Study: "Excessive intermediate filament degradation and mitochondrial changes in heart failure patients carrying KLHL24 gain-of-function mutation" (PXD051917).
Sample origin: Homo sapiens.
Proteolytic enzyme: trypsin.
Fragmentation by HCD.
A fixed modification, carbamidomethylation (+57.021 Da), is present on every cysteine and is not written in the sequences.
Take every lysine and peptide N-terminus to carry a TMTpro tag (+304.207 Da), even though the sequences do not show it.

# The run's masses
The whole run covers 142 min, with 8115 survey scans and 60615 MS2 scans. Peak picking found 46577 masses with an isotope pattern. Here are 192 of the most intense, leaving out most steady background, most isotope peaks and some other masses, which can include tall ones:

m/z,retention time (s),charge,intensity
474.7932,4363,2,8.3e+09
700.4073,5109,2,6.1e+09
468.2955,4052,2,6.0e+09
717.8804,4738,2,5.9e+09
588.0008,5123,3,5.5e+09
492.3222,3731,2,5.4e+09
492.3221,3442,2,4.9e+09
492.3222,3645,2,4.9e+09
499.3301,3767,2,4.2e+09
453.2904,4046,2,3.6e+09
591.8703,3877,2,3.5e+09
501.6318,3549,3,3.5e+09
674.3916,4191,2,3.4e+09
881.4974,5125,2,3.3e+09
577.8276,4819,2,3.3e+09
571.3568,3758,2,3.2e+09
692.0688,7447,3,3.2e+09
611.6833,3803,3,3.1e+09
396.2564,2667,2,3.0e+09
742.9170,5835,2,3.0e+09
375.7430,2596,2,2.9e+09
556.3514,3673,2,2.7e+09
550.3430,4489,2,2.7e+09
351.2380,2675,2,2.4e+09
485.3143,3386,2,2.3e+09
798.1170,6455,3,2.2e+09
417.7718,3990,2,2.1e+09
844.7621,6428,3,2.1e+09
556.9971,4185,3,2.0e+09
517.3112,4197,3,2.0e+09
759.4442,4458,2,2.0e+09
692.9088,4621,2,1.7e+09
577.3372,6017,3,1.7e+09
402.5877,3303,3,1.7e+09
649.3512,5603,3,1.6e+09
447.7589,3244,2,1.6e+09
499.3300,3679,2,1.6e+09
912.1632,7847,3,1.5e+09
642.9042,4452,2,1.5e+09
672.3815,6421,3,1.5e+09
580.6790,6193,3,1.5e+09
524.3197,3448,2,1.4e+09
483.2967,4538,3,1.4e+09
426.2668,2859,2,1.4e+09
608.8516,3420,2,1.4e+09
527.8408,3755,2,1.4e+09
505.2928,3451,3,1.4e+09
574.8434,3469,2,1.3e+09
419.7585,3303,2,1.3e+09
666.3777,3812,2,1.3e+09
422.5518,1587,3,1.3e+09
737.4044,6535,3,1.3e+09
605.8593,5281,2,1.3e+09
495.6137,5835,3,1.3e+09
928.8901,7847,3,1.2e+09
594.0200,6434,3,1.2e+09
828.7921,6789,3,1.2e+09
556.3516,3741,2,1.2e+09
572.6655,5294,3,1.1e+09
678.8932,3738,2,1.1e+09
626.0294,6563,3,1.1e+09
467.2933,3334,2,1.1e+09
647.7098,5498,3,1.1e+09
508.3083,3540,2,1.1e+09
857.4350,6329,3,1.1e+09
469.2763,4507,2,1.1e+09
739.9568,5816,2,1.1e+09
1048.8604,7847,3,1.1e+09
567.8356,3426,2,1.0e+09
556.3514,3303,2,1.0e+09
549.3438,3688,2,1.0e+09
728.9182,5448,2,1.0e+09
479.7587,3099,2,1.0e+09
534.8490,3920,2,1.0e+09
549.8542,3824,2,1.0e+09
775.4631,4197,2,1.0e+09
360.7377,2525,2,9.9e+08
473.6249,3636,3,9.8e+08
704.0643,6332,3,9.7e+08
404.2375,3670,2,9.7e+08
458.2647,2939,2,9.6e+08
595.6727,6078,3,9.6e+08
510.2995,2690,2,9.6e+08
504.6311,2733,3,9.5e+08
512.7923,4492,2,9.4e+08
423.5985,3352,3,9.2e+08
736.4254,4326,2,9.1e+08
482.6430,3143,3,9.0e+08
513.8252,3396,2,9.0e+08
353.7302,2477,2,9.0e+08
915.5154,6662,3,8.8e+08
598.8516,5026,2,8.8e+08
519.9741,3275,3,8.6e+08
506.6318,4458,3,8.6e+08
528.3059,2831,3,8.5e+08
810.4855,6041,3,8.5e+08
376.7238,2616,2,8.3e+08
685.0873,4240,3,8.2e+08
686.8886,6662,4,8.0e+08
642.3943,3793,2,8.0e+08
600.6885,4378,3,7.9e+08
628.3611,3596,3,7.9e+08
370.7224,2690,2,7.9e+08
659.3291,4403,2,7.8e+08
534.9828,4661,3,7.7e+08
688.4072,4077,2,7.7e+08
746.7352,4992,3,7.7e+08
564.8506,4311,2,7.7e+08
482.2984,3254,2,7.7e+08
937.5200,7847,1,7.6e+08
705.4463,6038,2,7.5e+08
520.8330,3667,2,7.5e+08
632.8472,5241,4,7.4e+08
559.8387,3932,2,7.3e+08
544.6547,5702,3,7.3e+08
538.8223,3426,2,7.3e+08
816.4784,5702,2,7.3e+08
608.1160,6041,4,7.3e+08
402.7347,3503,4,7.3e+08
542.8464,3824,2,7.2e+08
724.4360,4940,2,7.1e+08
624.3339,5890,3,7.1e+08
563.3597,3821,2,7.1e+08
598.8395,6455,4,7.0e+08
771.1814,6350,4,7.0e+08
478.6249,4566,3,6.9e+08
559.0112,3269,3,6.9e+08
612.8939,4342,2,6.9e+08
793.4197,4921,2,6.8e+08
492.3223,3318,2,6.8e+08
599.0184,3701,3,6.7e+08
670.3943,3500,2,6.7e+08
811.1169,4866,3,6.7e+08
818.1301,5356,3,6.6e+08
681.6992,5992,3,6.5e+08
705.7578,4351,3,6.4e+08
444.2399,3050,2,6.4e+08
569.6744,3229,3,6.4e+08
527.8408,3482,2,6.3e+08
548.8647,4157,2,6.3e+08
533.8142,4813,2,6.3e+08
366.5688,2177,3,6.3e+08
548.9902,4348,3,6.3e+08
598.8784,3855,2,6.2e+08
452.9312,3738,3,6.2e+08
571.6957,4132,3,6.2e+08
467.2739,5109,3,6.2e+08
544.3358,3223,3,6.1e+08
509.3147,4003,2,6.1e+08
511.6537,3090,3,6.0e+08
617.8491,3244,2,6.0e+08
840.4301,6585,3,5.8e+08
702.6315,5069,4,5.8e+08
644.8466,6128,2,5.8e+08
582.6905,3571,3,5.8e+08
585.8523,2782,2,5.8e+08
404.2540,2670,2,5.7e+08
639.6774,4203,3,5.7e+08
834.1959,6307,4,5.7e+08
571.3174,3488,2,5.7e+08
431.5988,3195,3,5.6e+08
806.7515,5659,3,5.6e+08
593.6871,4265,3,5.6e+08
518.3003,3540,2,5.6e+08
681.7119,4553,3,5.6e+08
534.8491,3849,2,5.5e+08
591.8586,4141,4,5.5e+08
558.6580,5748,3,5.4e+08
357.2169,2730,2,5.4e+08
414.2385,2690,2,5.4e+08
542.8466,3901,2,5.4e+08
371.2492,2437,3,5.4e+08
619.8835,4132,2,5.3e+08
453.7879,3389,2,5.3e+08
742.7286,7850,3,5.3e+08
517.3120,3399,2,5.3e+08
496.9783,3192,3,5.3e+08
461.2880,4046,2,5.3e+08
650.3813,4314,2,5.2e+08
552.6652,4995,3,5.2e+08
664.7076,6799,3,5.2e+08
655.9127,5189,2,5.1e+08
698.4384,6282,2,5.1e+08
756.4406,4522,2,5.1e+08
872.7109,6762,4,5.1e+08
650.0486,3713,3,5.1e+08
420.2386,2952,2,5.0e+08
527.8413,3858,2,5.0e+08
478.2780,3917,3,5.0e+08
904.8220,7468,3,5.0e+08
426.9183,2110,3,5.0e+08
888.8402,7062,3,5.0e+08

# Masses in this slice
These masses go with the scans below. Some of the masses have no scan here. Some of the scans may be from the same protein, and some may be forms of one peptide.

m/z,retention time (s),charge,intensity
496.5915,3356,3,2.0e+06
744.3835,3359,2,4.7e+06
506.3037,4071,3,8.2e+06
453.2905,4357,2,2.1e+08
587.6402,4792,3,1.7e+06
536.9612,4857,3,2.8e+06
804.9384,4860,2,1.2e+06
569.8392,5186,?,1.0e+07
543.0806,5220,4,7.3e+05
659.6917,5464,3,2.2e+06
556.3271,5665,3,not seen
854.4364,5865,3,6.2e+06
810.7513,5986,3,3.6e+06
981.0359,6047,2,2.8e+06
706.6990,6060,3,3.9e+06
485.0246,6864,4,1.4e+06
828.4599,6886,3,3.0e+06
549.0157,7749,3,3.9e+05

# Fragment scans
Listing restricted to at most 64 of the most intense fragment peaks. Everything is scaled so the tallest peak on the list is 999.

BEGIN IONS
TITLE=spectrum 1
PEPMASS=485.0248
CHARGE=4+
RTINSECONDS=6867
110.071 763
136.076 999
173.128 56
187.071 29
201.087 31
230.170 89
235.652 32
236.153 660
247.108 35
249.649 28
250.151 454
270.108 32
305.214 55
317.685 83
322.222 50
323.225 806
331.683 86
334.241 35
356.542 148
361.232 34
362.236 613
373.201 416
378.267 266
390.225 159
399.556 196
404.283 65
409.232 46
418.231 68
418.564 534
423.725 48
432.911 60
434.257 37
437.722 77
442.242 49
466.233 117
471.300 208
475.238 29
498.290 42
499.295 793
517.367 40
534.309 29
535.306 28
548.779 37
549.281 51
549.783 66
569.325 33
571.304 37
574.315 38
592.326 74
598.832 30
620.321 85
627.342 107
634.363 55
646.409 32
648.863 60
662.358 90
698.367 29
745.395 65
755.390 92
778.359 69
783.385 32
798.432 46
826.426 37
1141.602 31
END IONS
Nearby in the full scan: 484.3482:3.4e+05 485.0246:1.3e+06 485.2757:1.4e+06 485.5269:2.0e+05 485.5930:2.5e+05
Hits:
* VLETLVTVAEEHHR (probable, 90%)
Ions assigned: 110.071 immonium H, 305.214 intact tag, 404.283 b(1)+, 517.367 b(2)+, 646.409 b(3)+, 778.359 y(6)+

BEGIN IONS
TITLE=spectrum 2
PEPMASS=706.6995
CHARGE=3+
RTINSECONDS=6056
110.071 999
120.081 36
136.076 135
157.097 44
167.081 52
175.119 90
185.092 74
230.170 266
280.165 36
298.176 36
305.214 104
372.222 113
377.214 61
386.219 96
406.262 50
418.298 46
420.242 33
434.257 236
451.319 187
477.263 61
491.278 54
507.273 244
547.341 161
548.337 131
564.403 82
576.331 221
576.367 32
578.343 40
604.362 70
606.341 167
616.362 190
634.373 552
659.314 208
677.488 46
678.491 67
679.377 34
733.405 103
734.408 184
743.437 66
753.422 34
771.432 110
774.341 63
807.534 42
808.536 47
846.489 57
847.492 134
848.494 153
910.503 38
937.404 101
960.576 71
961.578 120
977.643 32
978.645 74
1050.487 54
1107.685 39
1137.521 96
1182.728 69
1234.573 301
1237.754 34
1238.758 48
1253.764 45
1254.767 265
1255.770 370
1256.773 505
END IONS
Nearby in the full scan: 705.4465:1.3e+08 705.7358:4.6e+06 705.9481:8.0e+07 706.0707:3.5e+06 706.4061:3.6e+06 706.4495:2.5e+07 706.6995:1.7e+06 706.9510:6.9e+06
Hits:
* ELSHLPSLYDYSAYR (secure, 99%)
Ions assigned: 110.071 immonium H, 136.076 immonium Y, 157.097 internal-PS-CO, 167.081 internal-PS-H2O, 175.119 y(1)+, 185.092 internal-PS, 280.165 internal-LPS-H2O, 298.176 internal-LPS, 305.214 intact tag, 377.214 b(4)-H2O++, 386.219 b(4)++, 406.262 a(1)+, 434.257 b(1)+, 547.341 b(2)+, 616.362 b(3)-H2O+, 634.373 b(3)+, 659.314 y(5)+, 743.437 a(4)+, 753.422 b(4)-H2O+, 771.432 b(4)+, 774.341 y(6)+, 937.404 y(7)+, 1050.487 y(8)+, 1137.521 y(9)+, 1234.573 y(10)+

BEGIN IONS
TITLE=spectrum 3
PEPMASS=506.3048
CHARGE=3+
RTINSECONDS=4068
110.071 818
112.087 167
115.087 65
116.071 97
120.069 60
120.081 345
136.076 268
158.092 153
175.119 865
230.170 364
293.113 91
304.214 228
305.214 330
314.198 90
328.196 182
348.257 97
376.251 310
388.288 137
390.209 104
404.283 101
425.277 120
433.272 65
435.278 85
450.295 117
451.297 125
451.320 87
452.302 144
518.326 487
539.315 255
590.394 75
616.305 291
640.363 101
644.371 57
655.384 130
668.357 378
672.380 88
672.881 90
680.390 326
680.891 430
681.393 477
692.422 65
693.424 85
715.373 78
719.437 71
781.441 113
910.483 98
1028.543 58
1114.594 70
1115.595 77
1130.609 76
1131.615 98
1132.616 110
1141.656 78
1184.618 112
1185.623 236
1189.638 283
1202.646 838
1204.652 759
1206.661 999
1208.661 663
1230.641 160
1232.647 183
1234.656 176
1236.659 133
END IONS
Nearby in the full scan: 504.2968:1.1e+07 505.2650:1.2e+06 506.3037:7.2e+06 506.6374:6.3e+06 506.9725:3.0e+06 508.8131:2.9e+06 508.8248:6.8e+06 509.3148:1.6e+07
Hits:
* AYELEKR (favoured, 80%)
* AYEIEKR (outside chance, 15%)
These differ only by I and L, which have the same mass.
Ions assigned (best match): 112.087 immonium R-NH3, 136.076 immonium Y, 158.092 y(1)-NH3+, 175.119 y(1)+, 304.214 y(2)++, 305.214 intact tag, 348.257 a(1)+, 376.251 b(1)+, 425.277 y(4)++, 539.315 b(2)+, 590.394 y(2)-NH3+, 640.363 a(3)+, 668.357 b(3)+, 719.437 y(3)-NH3+, 781.441 b(4)+, 910.483 b(5)+, 1141.656 y(6)+

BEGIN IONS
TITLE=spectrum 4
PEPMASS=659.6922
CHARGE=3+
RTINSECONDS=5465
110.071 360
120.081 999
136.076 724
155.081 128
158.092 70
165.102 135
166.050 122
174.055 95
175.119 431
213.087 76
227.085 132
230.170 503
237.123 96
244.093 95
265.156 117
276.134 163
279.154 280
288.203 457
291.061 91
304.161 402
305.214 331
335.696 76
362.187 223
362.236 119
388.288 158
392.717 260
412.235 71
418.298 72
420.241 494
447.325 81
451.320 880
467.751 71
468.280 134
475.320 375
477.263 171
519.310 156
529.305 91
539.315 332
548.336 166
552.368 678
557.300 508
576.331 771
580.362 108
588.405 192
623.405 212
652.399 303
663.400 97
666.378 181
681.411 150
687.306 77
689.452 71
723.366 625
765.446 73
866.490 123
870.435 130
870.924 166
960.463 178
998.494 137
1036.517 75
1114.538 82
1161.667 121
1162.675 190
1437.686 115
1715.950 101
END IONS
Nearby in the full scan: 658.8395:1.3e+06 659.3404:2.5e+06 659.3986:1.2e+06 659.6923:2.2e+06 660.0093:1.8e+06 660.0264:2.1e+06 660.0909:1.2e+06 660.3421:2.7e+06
Hits:
* DGVM[+15.9949]FQIDQATK (secure, 99%)
Ions assigned: 120.081 immonium F, 305.214 intact tag, 420.241 b(1)+, 451.320 y(1)+, 477.263 b(2)+, 548.336 a(3)+, 552.368 y(2)+, 576.331 b(3)+, 623.405 y(3)+, 723.366 b(4)+, 866.490 y(5)+, 870.435 b(5)+, 998.494 b(6)+

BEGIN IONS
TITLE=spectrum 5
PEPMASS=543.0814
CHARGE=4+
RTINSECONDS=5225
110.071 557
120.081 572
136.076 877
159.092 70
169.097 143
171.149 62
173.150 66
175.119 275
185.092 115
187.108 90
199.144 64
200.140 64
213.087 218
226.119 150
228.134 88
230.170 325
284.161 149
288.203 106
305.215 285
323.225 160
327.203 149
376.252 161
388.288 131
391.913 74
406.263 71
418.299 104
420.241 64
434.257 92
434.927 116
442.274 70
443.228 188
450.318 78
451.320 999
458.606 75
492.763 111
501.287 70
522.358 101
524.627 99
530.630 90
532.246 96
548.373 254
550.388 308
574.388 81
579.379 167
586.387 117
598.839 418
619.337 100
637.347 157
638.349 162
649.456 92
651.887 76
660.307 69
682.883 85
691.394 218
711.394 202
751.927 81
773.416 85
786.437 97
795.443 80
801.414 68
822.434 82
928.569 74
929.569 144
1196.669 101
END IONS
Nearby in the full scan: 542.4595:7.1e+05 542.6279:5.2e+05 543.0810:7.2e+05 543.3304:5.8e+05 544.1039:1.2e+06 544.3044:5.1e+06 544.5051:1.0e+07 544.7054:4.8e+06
Hits:
* HRDGDVVLPAGVVVK (secure, 99%)
Ions assigned: 110.071 immonium H, 226.119 internal-PAG, 228.134 internal-AGV, 305.215 intact tag, 327.203 internal-AGVV, 442.274 b(1)+, 443.228 b(5)++, 451.320 y(1)+, 492.763 b(6)++, 550.388 y(2)+, 598.839 b(8)++, 649.456 y(3)+, 682.883 b(10)++, 711.394 b(11)++, 751.927 b(12)-H2O++, 1196.669 b(8)+

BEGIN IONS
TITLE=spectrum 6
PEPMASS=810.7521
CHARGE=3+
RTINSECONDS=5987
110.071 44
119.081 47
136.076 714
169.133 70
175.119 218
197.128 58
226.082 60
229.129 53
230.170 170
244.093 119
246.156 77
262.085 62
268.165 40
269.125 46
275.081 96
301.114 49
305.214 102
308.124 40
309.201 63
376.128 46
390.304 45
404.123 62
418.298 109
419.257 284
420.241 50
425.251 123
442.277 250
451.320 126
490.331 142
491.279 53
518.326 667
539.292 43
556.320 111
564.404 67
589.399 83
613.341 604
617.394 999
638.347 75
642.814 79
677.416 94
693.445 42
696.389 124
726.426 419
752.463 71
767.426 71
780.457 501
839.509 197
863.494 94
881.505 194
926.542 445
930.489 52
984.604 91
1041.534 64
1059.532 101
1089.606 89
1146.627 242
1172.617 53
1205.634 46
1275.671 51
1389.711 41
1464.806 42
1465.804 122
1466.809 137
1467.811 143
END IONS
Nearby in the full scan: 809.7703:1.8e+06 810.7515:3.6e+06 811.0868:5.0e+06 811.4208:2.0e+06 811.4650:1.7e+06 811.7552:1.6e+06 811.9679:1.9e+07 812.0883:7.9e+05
Hits:
* NVVYTCNEGYSLIGNPVAR (secure, 99%)
Ions assigned: 136.076 immonium Y, 169.133 internal-PV-CO, 175.119 y(1)+, 197.128 internal-PV, 226.082 internal-NE-H2O, 229.129 y(2)-NH3+, 244.093 internal-NE, 246.156 y(2)+, 262.085 internal-TC, 268.165 internal-PVA, 269.125 internal-GNP, 275.081 internal-CN, 301.114 internal-NEG, 305.214 intact tag, 308.124 internal-GYS, 376.128 internal-TCN, 404.123 internal-CNE, 419.257 b(1)+, 425.251 y(4)-NH3+, 442.277 y(4)+, 490.331 a(2)+, 518.326 b(2)+, 539.292 y(5)-NH3+, 556.320 y(5)+, 589.399 a(3)+, 613.341 y(6)+, 617.394 b(3)+, 726.426 y(7)+, 752.463 a(4)+, 780.457 b(4)+, 839.509 y(8)+, 863.494 b(5)-H2O+, 881.505 b(5)+, 926.542 y(9)+, 1041.534 b(6)+, 1089.606 y(10)+, 1146.627 y(11)+, 1275.671 y(12)+, 1389.711 y(13)+

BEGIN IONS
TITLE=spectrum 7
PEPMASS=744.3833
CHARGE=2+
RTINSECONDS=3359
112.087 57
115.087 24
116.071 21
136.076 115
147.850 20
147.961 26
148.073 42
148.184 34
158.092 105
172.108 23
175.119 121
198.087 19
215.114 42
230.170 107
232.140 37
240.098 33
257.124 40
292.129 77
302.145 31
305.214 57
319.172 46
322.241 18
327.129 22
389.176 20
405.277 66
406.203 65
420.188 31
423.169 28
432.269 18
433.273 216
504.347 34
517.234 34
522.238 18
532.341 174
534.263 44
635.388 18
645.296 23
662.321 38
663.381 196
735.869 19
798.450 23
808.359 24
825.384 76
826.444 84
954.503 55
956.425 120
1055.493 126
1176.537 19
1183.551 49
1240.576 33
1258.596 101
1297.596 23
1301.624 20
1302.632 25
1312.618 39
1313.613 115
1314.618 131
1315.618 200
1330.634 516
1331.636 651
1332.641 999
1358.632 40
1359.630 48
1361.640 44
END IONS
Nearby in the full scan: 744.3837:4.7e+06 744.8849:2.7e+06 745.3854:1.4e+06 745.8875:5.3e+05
Hits:
* QVMYQQSSGR (secure, 99%)
Ions assigned: 112.087 immonium R-NH3, 136.076 immonium Y, 158.092 y(1)-NH3+, 175.119 y(1)+, 215.114 y(2)-NH3+, 232.140 y(2)+, 302.145 y(3)-NH3+, 305.214 intact tag, 319.172 y(3)+, 389.176 y(4)-NH3+, 405.277 a(1)+, 406.203 y(4)+, 420.188 internal-YQQ, 423.169 internal-MYQ, 433.273 b(1)+, 504.347 a(2)+, 517.234 y(5)-NH3+, 522.238 internal-VMYQ, 532.341 b(2)+, 534.263 y(5)+, 635.388 a(3)+, 645.296 y(6)-NH3+, 662.321 y(6)+, 663.381 b(3)+, 735.869 parent-NH3++, 798.450 a(4)+, 808.359 y(7)-NH3+, 825.384 y(7)+, 826.444 b(4)+, 954.503 b(5)+, 956.425 y(8)+, 1055.493 y(9)+

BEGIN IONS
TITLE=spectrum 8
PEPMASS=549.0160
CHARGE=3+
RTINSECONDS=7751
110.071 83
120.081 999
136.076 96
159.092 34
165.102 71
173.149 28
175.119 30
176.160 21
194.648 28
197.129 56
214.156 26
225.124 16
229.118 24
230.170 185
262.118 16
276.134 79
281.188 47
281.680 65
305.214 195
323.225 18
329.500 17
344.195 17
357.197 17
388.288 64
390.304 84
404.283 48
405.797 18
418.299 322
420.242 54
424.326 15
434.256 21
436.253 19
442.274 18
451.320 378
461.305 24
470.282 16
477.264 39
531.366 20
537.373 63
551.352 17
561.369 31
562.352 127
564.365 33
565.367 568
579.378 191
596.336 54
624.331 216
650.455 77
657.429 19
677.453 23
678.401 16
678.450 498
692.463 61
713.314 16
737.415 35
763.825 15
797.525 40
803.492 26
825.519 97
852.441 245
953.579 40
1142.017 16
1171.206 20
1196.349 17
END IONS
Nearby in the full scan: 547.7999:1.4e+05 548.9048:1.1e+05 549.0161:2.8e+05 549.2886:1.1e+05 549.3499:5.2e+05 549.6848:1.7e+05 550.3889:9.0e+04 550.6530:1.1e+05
Hits:
* LFLFQIQK (secure, 99%)
Ions assigned: 120.081 immonium F, 276.134 internal-FQ, 281.680 y(2)-NH3++, 305.214 intact tag, 390.304 a(1)+, 418.299 b(1)+, 451.320 y(1)+, 537.373 a(2)+, 561.369 y(2)-H2O+, 562.352 y(2)-NH3+, 565.367 b(2)+, 579.378 y(2)+, 650.455 a(3)+, 678.450 b(3)+, 692.463 y(3)+, 797.525 a(4)+, 803.492 y(4)-NH3+, 825.519 b(4)+, 953.579 b(5)+

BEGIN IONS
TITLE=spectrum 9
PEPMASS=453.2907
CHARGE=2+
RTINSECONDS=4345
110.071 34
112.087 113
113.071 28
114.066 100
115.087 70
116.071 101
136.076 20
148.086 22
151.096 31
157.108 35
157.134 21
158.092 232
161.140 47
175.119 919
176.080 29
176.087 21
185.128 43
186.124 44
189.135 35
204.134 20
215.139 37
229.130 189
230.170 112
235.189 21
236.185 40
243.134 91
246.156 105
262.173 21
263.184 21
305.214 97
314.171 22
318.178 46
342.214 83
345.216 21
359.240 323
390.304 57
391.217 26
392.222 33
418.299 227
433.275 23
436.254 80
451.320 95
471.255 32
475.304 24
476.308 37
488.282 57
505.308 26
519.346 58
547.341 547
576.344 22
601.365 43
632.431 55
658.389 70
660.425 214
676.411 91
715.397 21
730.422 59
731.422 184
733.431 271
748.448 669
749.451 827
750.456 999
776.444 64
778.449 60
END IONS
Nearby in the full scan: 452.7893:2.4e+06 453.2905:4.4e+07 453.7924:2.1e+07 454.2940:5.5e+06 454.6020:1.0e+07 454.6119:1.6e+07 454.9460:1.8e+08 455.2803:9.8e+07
Hits: none found

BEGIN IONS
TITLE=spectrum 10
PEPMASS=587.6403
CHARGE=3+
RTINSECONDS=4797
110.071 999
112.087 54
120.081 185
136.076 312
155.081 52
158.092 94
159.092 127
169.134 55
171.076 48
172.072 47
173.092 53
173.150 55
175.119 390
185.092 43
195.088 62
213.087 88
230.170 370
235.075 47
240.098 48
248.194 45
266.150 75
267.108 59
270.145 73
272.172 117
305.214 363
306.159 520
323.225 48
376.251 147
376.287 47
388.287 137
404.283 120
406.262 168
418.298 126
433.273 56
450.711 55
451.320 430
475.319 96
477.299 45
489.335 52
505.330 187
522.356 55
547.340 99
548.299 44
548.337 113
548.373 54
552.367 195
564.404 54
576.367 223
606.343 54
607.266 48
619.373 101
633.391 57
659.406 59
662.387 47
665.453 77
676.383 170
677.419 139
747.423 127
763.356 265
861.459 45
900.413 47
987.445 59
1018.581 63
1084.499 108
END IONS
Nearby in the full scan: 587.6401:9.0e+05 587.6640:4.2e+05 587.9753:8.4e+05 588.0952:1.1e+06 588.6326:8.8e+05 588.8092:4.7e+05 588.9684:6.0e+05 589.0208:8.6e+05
Hits:
* TVATPSHGVWDMR (secure, 99%)
Ions assigned: 110.071 immonium H, 112.087 immonium R-NH3, 155.081 internal-AT-H2O, 158.092 y(1)-NH3+, 159.092 immonium W, 173.092 internal-AT, 175.119 y(1)+, 185.092 internal-PS, 195.088 internal-HG, 270.145 internal-ATP, 305.214 intact tag, 306.159 y(2)+, 406.262 b(1)+, 450.711 y(7)++, 505.330 b(2)+, 548.373 a(3)+, 576.367 b(3)+, 607.266 y(4)+, 659.406 b(4)-H2O+, 677.419 b(4)+, 763.356 y(6)+, 900.413 y(7)+, 987.445 y(8)+, 1084.499 y(9)+

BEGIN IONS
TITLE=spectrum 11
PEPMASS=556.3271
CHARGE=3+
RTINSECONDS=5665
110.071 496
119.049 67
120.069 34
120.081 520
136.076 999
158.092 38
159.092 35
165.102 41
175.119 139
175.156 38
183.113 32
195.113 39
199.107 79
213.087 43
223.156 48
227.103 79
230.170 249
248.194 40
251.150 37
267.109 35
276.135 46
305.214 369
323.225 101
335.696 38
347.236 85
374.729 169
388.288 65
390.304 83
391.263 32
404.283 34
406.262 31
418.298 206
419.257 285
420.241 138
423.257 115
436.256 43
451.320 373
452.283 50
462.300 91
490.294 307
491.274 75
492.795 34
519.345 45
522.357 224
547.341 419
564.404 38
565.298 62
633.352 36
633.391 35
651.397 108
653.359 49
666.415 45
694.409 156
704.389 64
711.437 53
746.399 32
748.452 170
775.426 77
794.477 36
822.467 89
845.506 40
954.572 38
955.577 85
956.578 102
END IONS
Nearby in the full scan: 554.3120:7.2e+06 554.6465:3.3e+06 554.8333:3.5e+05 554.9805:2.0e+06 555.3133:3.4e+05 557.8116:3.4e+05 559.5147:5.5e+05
Hits:
* IEFQPPEAK (secure, 99%)
Ions assigned: 120.081 immonium F, 305.214 intact tag, 374.729 y(4)++, 390.304 a(1)+, 418.298 b(1)+, 423.257 y(5)++, 451.320 y(1)+, 519.345 a(2)+, 522.357 y(2)+, 547.341 b(2)+, 633.391 y(3)-H2O+, 651.397 y(3)+, 666.415 a(3)+, 694.409 b(3)+, 748.452 y(4)+, 794.477 a(4)+, 822.467 b(4)+, 845.506 y(5)+

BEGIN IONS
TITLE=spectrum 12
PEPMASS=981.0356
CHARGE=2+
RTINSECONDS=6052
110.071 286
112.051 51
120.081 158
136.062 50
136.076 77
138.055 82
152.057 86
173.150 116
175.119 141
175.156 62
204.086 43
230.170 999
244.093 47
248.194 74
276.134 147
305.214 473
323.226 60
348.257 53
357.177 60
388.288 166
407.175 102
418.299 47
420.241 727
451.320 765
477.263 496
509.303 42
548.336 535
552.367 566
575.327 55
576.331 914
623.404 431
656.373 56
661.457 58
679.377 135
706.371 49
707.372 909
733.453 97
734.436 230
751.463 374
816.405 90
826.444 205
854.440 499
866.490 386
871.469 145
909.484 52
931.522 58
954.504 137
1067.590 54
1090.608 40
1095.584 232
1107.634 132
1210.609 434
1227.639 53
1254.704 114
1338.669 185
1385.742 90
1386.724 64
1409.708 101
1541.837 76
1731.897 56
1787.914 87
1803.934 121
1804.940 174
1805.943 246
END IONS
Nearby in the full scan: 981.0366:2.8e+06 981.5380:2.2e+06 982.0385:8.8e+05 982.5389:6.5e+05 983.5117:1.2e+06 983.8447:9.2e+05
Against scan 4, the neutral mass is about 16.00 Da lighter. Shared peaks include scan 4's b(1)+, b(2)+, b(3)+, y(1)+, y(2)+, y(3)+ and y(5)+. Shifted by that mass: scan 4's b(4)+ to 707.372, b(5)+ to 854.440.
Hits:
* DGVMFQIDQATK (secure, 99%)
Ions assigned: 120.081 immonium F, 244.093 internal-DQ, 276.134 internal-FQ, 305.214 intact tag, 357.177 internal-QID, 407.175 internal-MFQ, 420.241 b(1)+, 451.320 y(1)+, 477.263 b(2)+, 548.336 a(3)+, 552.367 y(2)+, 576.331 b(3)+, 623.404 y(3)+, 679.377 a(4)+, 707.372 b(4)+, 733.453 y(4)-H2O+, 734.436 y(4)-NH3+, 751.463 y(4)+, 826.444 a(5)+, 854.440 b(5)+, 866.490 y(5)+, 1067.590 a(7)+, 1090.608 y(7)-NH3+, 1095.584 b(7)+, 1107.634 y(7)+, 1210.609 b(8)+, 1254.704 y(8)+, 1338.669 b(9)+, 1385.742 y(9)+, 1409.708 b(10)+, 1541.837 y(11)+

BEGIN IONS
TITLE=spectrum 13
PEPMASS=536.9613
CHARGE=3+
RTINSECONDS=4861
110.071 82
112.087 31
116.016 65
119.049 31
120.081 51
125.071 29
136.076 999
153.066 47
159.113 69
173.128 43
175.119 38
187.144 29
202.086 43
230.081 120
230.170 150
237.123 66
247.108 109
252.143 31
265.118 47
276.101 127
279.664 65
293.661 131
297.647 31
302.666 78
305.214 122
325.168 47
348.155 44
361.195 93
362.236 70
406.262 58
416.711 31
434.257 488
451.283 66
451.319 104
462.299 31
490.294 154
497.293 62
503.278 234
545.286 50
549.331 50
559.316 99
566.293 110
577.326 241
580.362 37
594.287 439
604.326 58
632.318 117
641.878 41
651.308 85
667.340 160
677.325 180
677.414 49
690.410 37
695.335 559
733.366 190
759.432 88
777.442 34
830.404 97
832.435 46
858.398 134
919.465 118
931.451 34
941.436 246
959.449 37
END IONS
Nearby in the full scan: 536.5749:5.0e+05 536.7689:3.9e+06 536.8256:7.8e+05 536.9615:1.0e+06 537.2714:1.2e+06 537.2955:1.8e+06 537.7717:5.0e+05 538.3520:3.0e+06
Hits:
* GQSISVTSIRPC (secure, 99%)
Ions assigned: 112.087 immonium R-NH3, 276.101 y(2)+, 305.214 intact tag, 362.236 b(1)+, 462.299 a(2)+, 490.294 b(2)+, 545.286 y(4)+, 549.331 a(3)+, 559.316 b(3)-H2O+, 577.326 b(3)+, 632.318 y(5)+, 690.410 b(4)+, 733.366 y(6)+, 759.432 b(5)-H2O+, 777.442 b(5)+, 832.435 y(7)+, 919.465 y(8)+

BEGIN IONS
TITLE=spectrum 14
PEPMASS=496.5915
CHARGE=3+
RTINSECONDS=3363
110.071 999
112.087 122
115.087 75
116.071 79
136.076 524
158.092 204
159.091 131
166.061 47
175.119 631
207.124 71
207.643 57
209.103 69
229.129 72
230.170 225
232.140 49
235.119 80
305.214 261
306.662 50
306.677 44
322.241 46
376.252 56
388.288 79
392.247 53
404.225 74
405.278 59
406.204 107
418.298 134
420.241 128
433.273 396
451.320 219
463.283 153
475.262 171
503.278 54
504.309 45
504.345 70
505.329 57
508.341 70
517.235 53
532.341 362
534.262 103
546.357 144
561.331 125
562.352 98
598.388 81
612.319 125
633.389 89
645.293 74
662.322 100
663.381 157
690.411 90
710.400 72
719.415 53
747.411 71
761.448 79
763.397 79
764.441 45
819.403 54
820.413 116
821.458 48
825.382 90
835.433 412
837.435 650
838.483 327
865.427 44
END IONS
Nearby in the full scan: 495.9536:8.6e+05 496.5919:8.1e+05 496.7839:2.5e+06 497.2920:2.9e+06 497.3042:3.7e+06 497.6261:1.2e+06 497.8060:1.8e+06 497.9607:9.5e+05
The same neutral mass as scan 7, in a different charge state and at about the same time. Shared peaks include that scan's b(2)+, b(3)+, y(1)+, y(2)+, y(4)+, y(5)+, y(6)+ and y(7)+.
Hits:
* QVMYQQSSGR (secure, 99%)
Ions assigned: 112.087 immonium R-NH3, 136.076 immonium Y, 158.092 y(1)-NH3+, 175.119 y(1)+, 232.140 y(2)+, 305.214 intact tag, 405.278 a(1)+, 406.204 y(4)+, 433.273 b(1)+, 504.345 a(2)+, 517.235 y(5)-NH3+, 532.341 b(2)+, 534.262 y(5)+, 645.293 y(6)-NH3+, 662.322 y(6)+, 663.381 b(3)+, 825.382 y(7)+

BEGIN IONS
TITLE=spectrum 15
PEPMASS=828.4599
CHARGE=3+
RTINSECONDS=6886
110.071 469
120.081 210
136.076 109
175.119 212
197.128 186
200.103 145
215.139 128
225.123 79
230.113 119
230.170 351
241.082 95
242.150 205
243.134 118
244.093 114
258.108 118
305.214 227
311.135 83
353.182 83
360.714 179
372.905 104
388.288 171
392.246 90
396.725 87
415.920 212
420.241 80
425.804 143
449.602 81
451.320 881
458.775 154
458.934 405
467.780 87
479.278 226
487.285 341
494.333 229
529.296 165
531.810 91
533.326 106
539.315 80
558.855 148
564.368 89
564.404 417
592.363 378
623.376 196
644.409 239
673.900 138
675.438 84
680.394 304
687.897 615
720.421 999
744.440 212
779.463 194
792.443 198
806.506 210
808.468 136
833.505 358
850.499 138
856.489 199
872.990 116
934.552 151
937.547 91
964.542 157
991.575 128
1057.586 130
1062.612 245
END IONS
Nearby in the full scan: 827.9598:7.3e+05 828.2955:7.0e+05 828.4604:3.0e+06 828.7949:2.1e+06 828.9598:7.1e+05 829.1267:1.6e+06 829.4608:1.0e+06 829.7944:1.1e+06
Hits: no reliable match

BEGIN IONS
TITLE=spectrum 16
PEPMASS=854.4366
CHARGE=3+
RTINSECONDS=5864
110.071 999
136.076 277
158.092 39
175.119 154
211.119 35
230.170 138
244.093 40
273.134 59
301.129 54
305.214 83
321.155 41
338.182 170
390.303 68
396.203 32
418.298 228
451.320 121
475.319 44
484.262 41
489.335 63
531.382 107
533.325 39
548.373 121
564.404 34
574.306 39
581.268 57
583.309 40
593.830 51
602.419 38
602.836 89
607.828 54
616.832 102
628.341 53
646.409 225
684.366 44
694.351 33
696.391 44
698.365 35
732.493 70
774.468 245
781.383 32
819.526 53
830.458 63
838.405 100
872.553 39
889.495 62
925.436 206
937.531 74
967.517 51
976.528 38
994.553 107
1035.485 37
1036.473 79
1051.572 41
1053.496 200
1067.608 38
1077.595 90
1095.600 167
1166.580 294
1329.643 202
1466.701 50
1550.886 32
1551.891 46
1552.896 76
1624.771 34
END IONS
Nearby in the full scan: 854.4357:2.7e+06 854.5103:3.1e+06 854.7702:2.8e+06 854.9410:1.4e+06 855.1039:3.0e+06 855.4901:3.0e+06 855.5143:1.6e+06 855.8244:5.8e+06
Hits:
* LIDQYGTHYLQSGSLGGEYR (secure, 99%)
Ions assigned: 110.071 immonium H, 136.076 immonium Y, 158.092 y(1)-NH3+, 175.119 y(1)+, 244.093 internal-DQ, 273.134 internal-HY-CO, 301.129 internal-HY, 305.214 intact tag, 321.155 y(2)-NH3+, 338.182 y(2)+, 390.303 a(1)+, 418.298 b(1)+, 531.382 b(2)+, 581.268 y(5)+, 607.828 b(8)-H2O++, 616.832 b(8)++, 646.409 b(3)+, 694.351 y(6)+, 698.365 b(9)++, 774.468 b(4)+, 781.383 y(7)+, 838.405 y(8)+, 925.436 y(9)+, 937.531 b(5)+, 994.553 b(6)+, 1035.485 y(10)-H2O+, 1036.473 y(10)-NH3+, 1053.496 y(10)+, 1067.608 a(7)+, 1077.595 b(7)-H2O+, 1095.600 b(7)+, 1166.580 y(11)+, 1329.643 y(12)+, 1466.701 y(13)+, 1624.771 y(15)+

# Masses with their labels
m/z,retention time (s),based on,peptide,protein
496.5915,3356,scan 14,QVMYQQSSGR,EPDR1
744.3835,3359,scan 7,QVMYQQSSGR,EPDR1
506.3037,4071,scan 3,AYELEKR (I or L uncertain),NUFIP2 (or a close relative)
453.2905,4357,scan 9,unassigned,-
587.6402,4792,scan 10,TVATPSHGVWDMR,AGO3
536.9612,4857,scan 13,GQSISVTSIRPC,C7
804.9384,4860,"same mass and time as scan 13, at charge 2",GQSISVTSIRPC,C7
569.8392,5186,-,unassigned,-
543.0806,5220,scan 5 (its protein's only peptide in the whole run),HRDGDVVLPAGVVVK,SNIP1 (rests on one peptide)
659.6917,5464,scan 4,DGVM[+15.9949]FQIDQATK,EPDR1
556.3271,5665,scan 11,IEFQPPEAK,UBE2O
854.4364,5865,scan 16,LIDQYGTHYLQSGSLGGEYR,C7
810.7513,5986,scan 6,NVVYTCNEGYSLIGNPVAR,C7
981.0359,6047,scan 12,DGVMFQIDQATK,EPDR1
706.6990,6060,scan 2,ELSHLPSLYDYSAYR,C7
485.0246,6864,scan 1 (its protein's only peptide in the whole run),VLETLVTVAEEHHR,HEATR5A (rests on one peptide)
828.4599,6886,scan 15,unassigned,-
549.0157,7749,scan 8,LFLFQIQK,ZFTRAF1

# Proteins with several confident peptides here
- Scans 2, 6, 13 and 16: 4 peptides of Complement component C7 (C7, P10643). These scans cover residues 279-293, 295-314, 594-612 and 827-838 of its 843 residues.
- Scans 4, 7, 12 and 14: 2 peptides of Mammalian ependymin-related protein 1 (EPDR1, Q9UM22). These scans cover residues 52-61 and 100-111 of its 224 residues.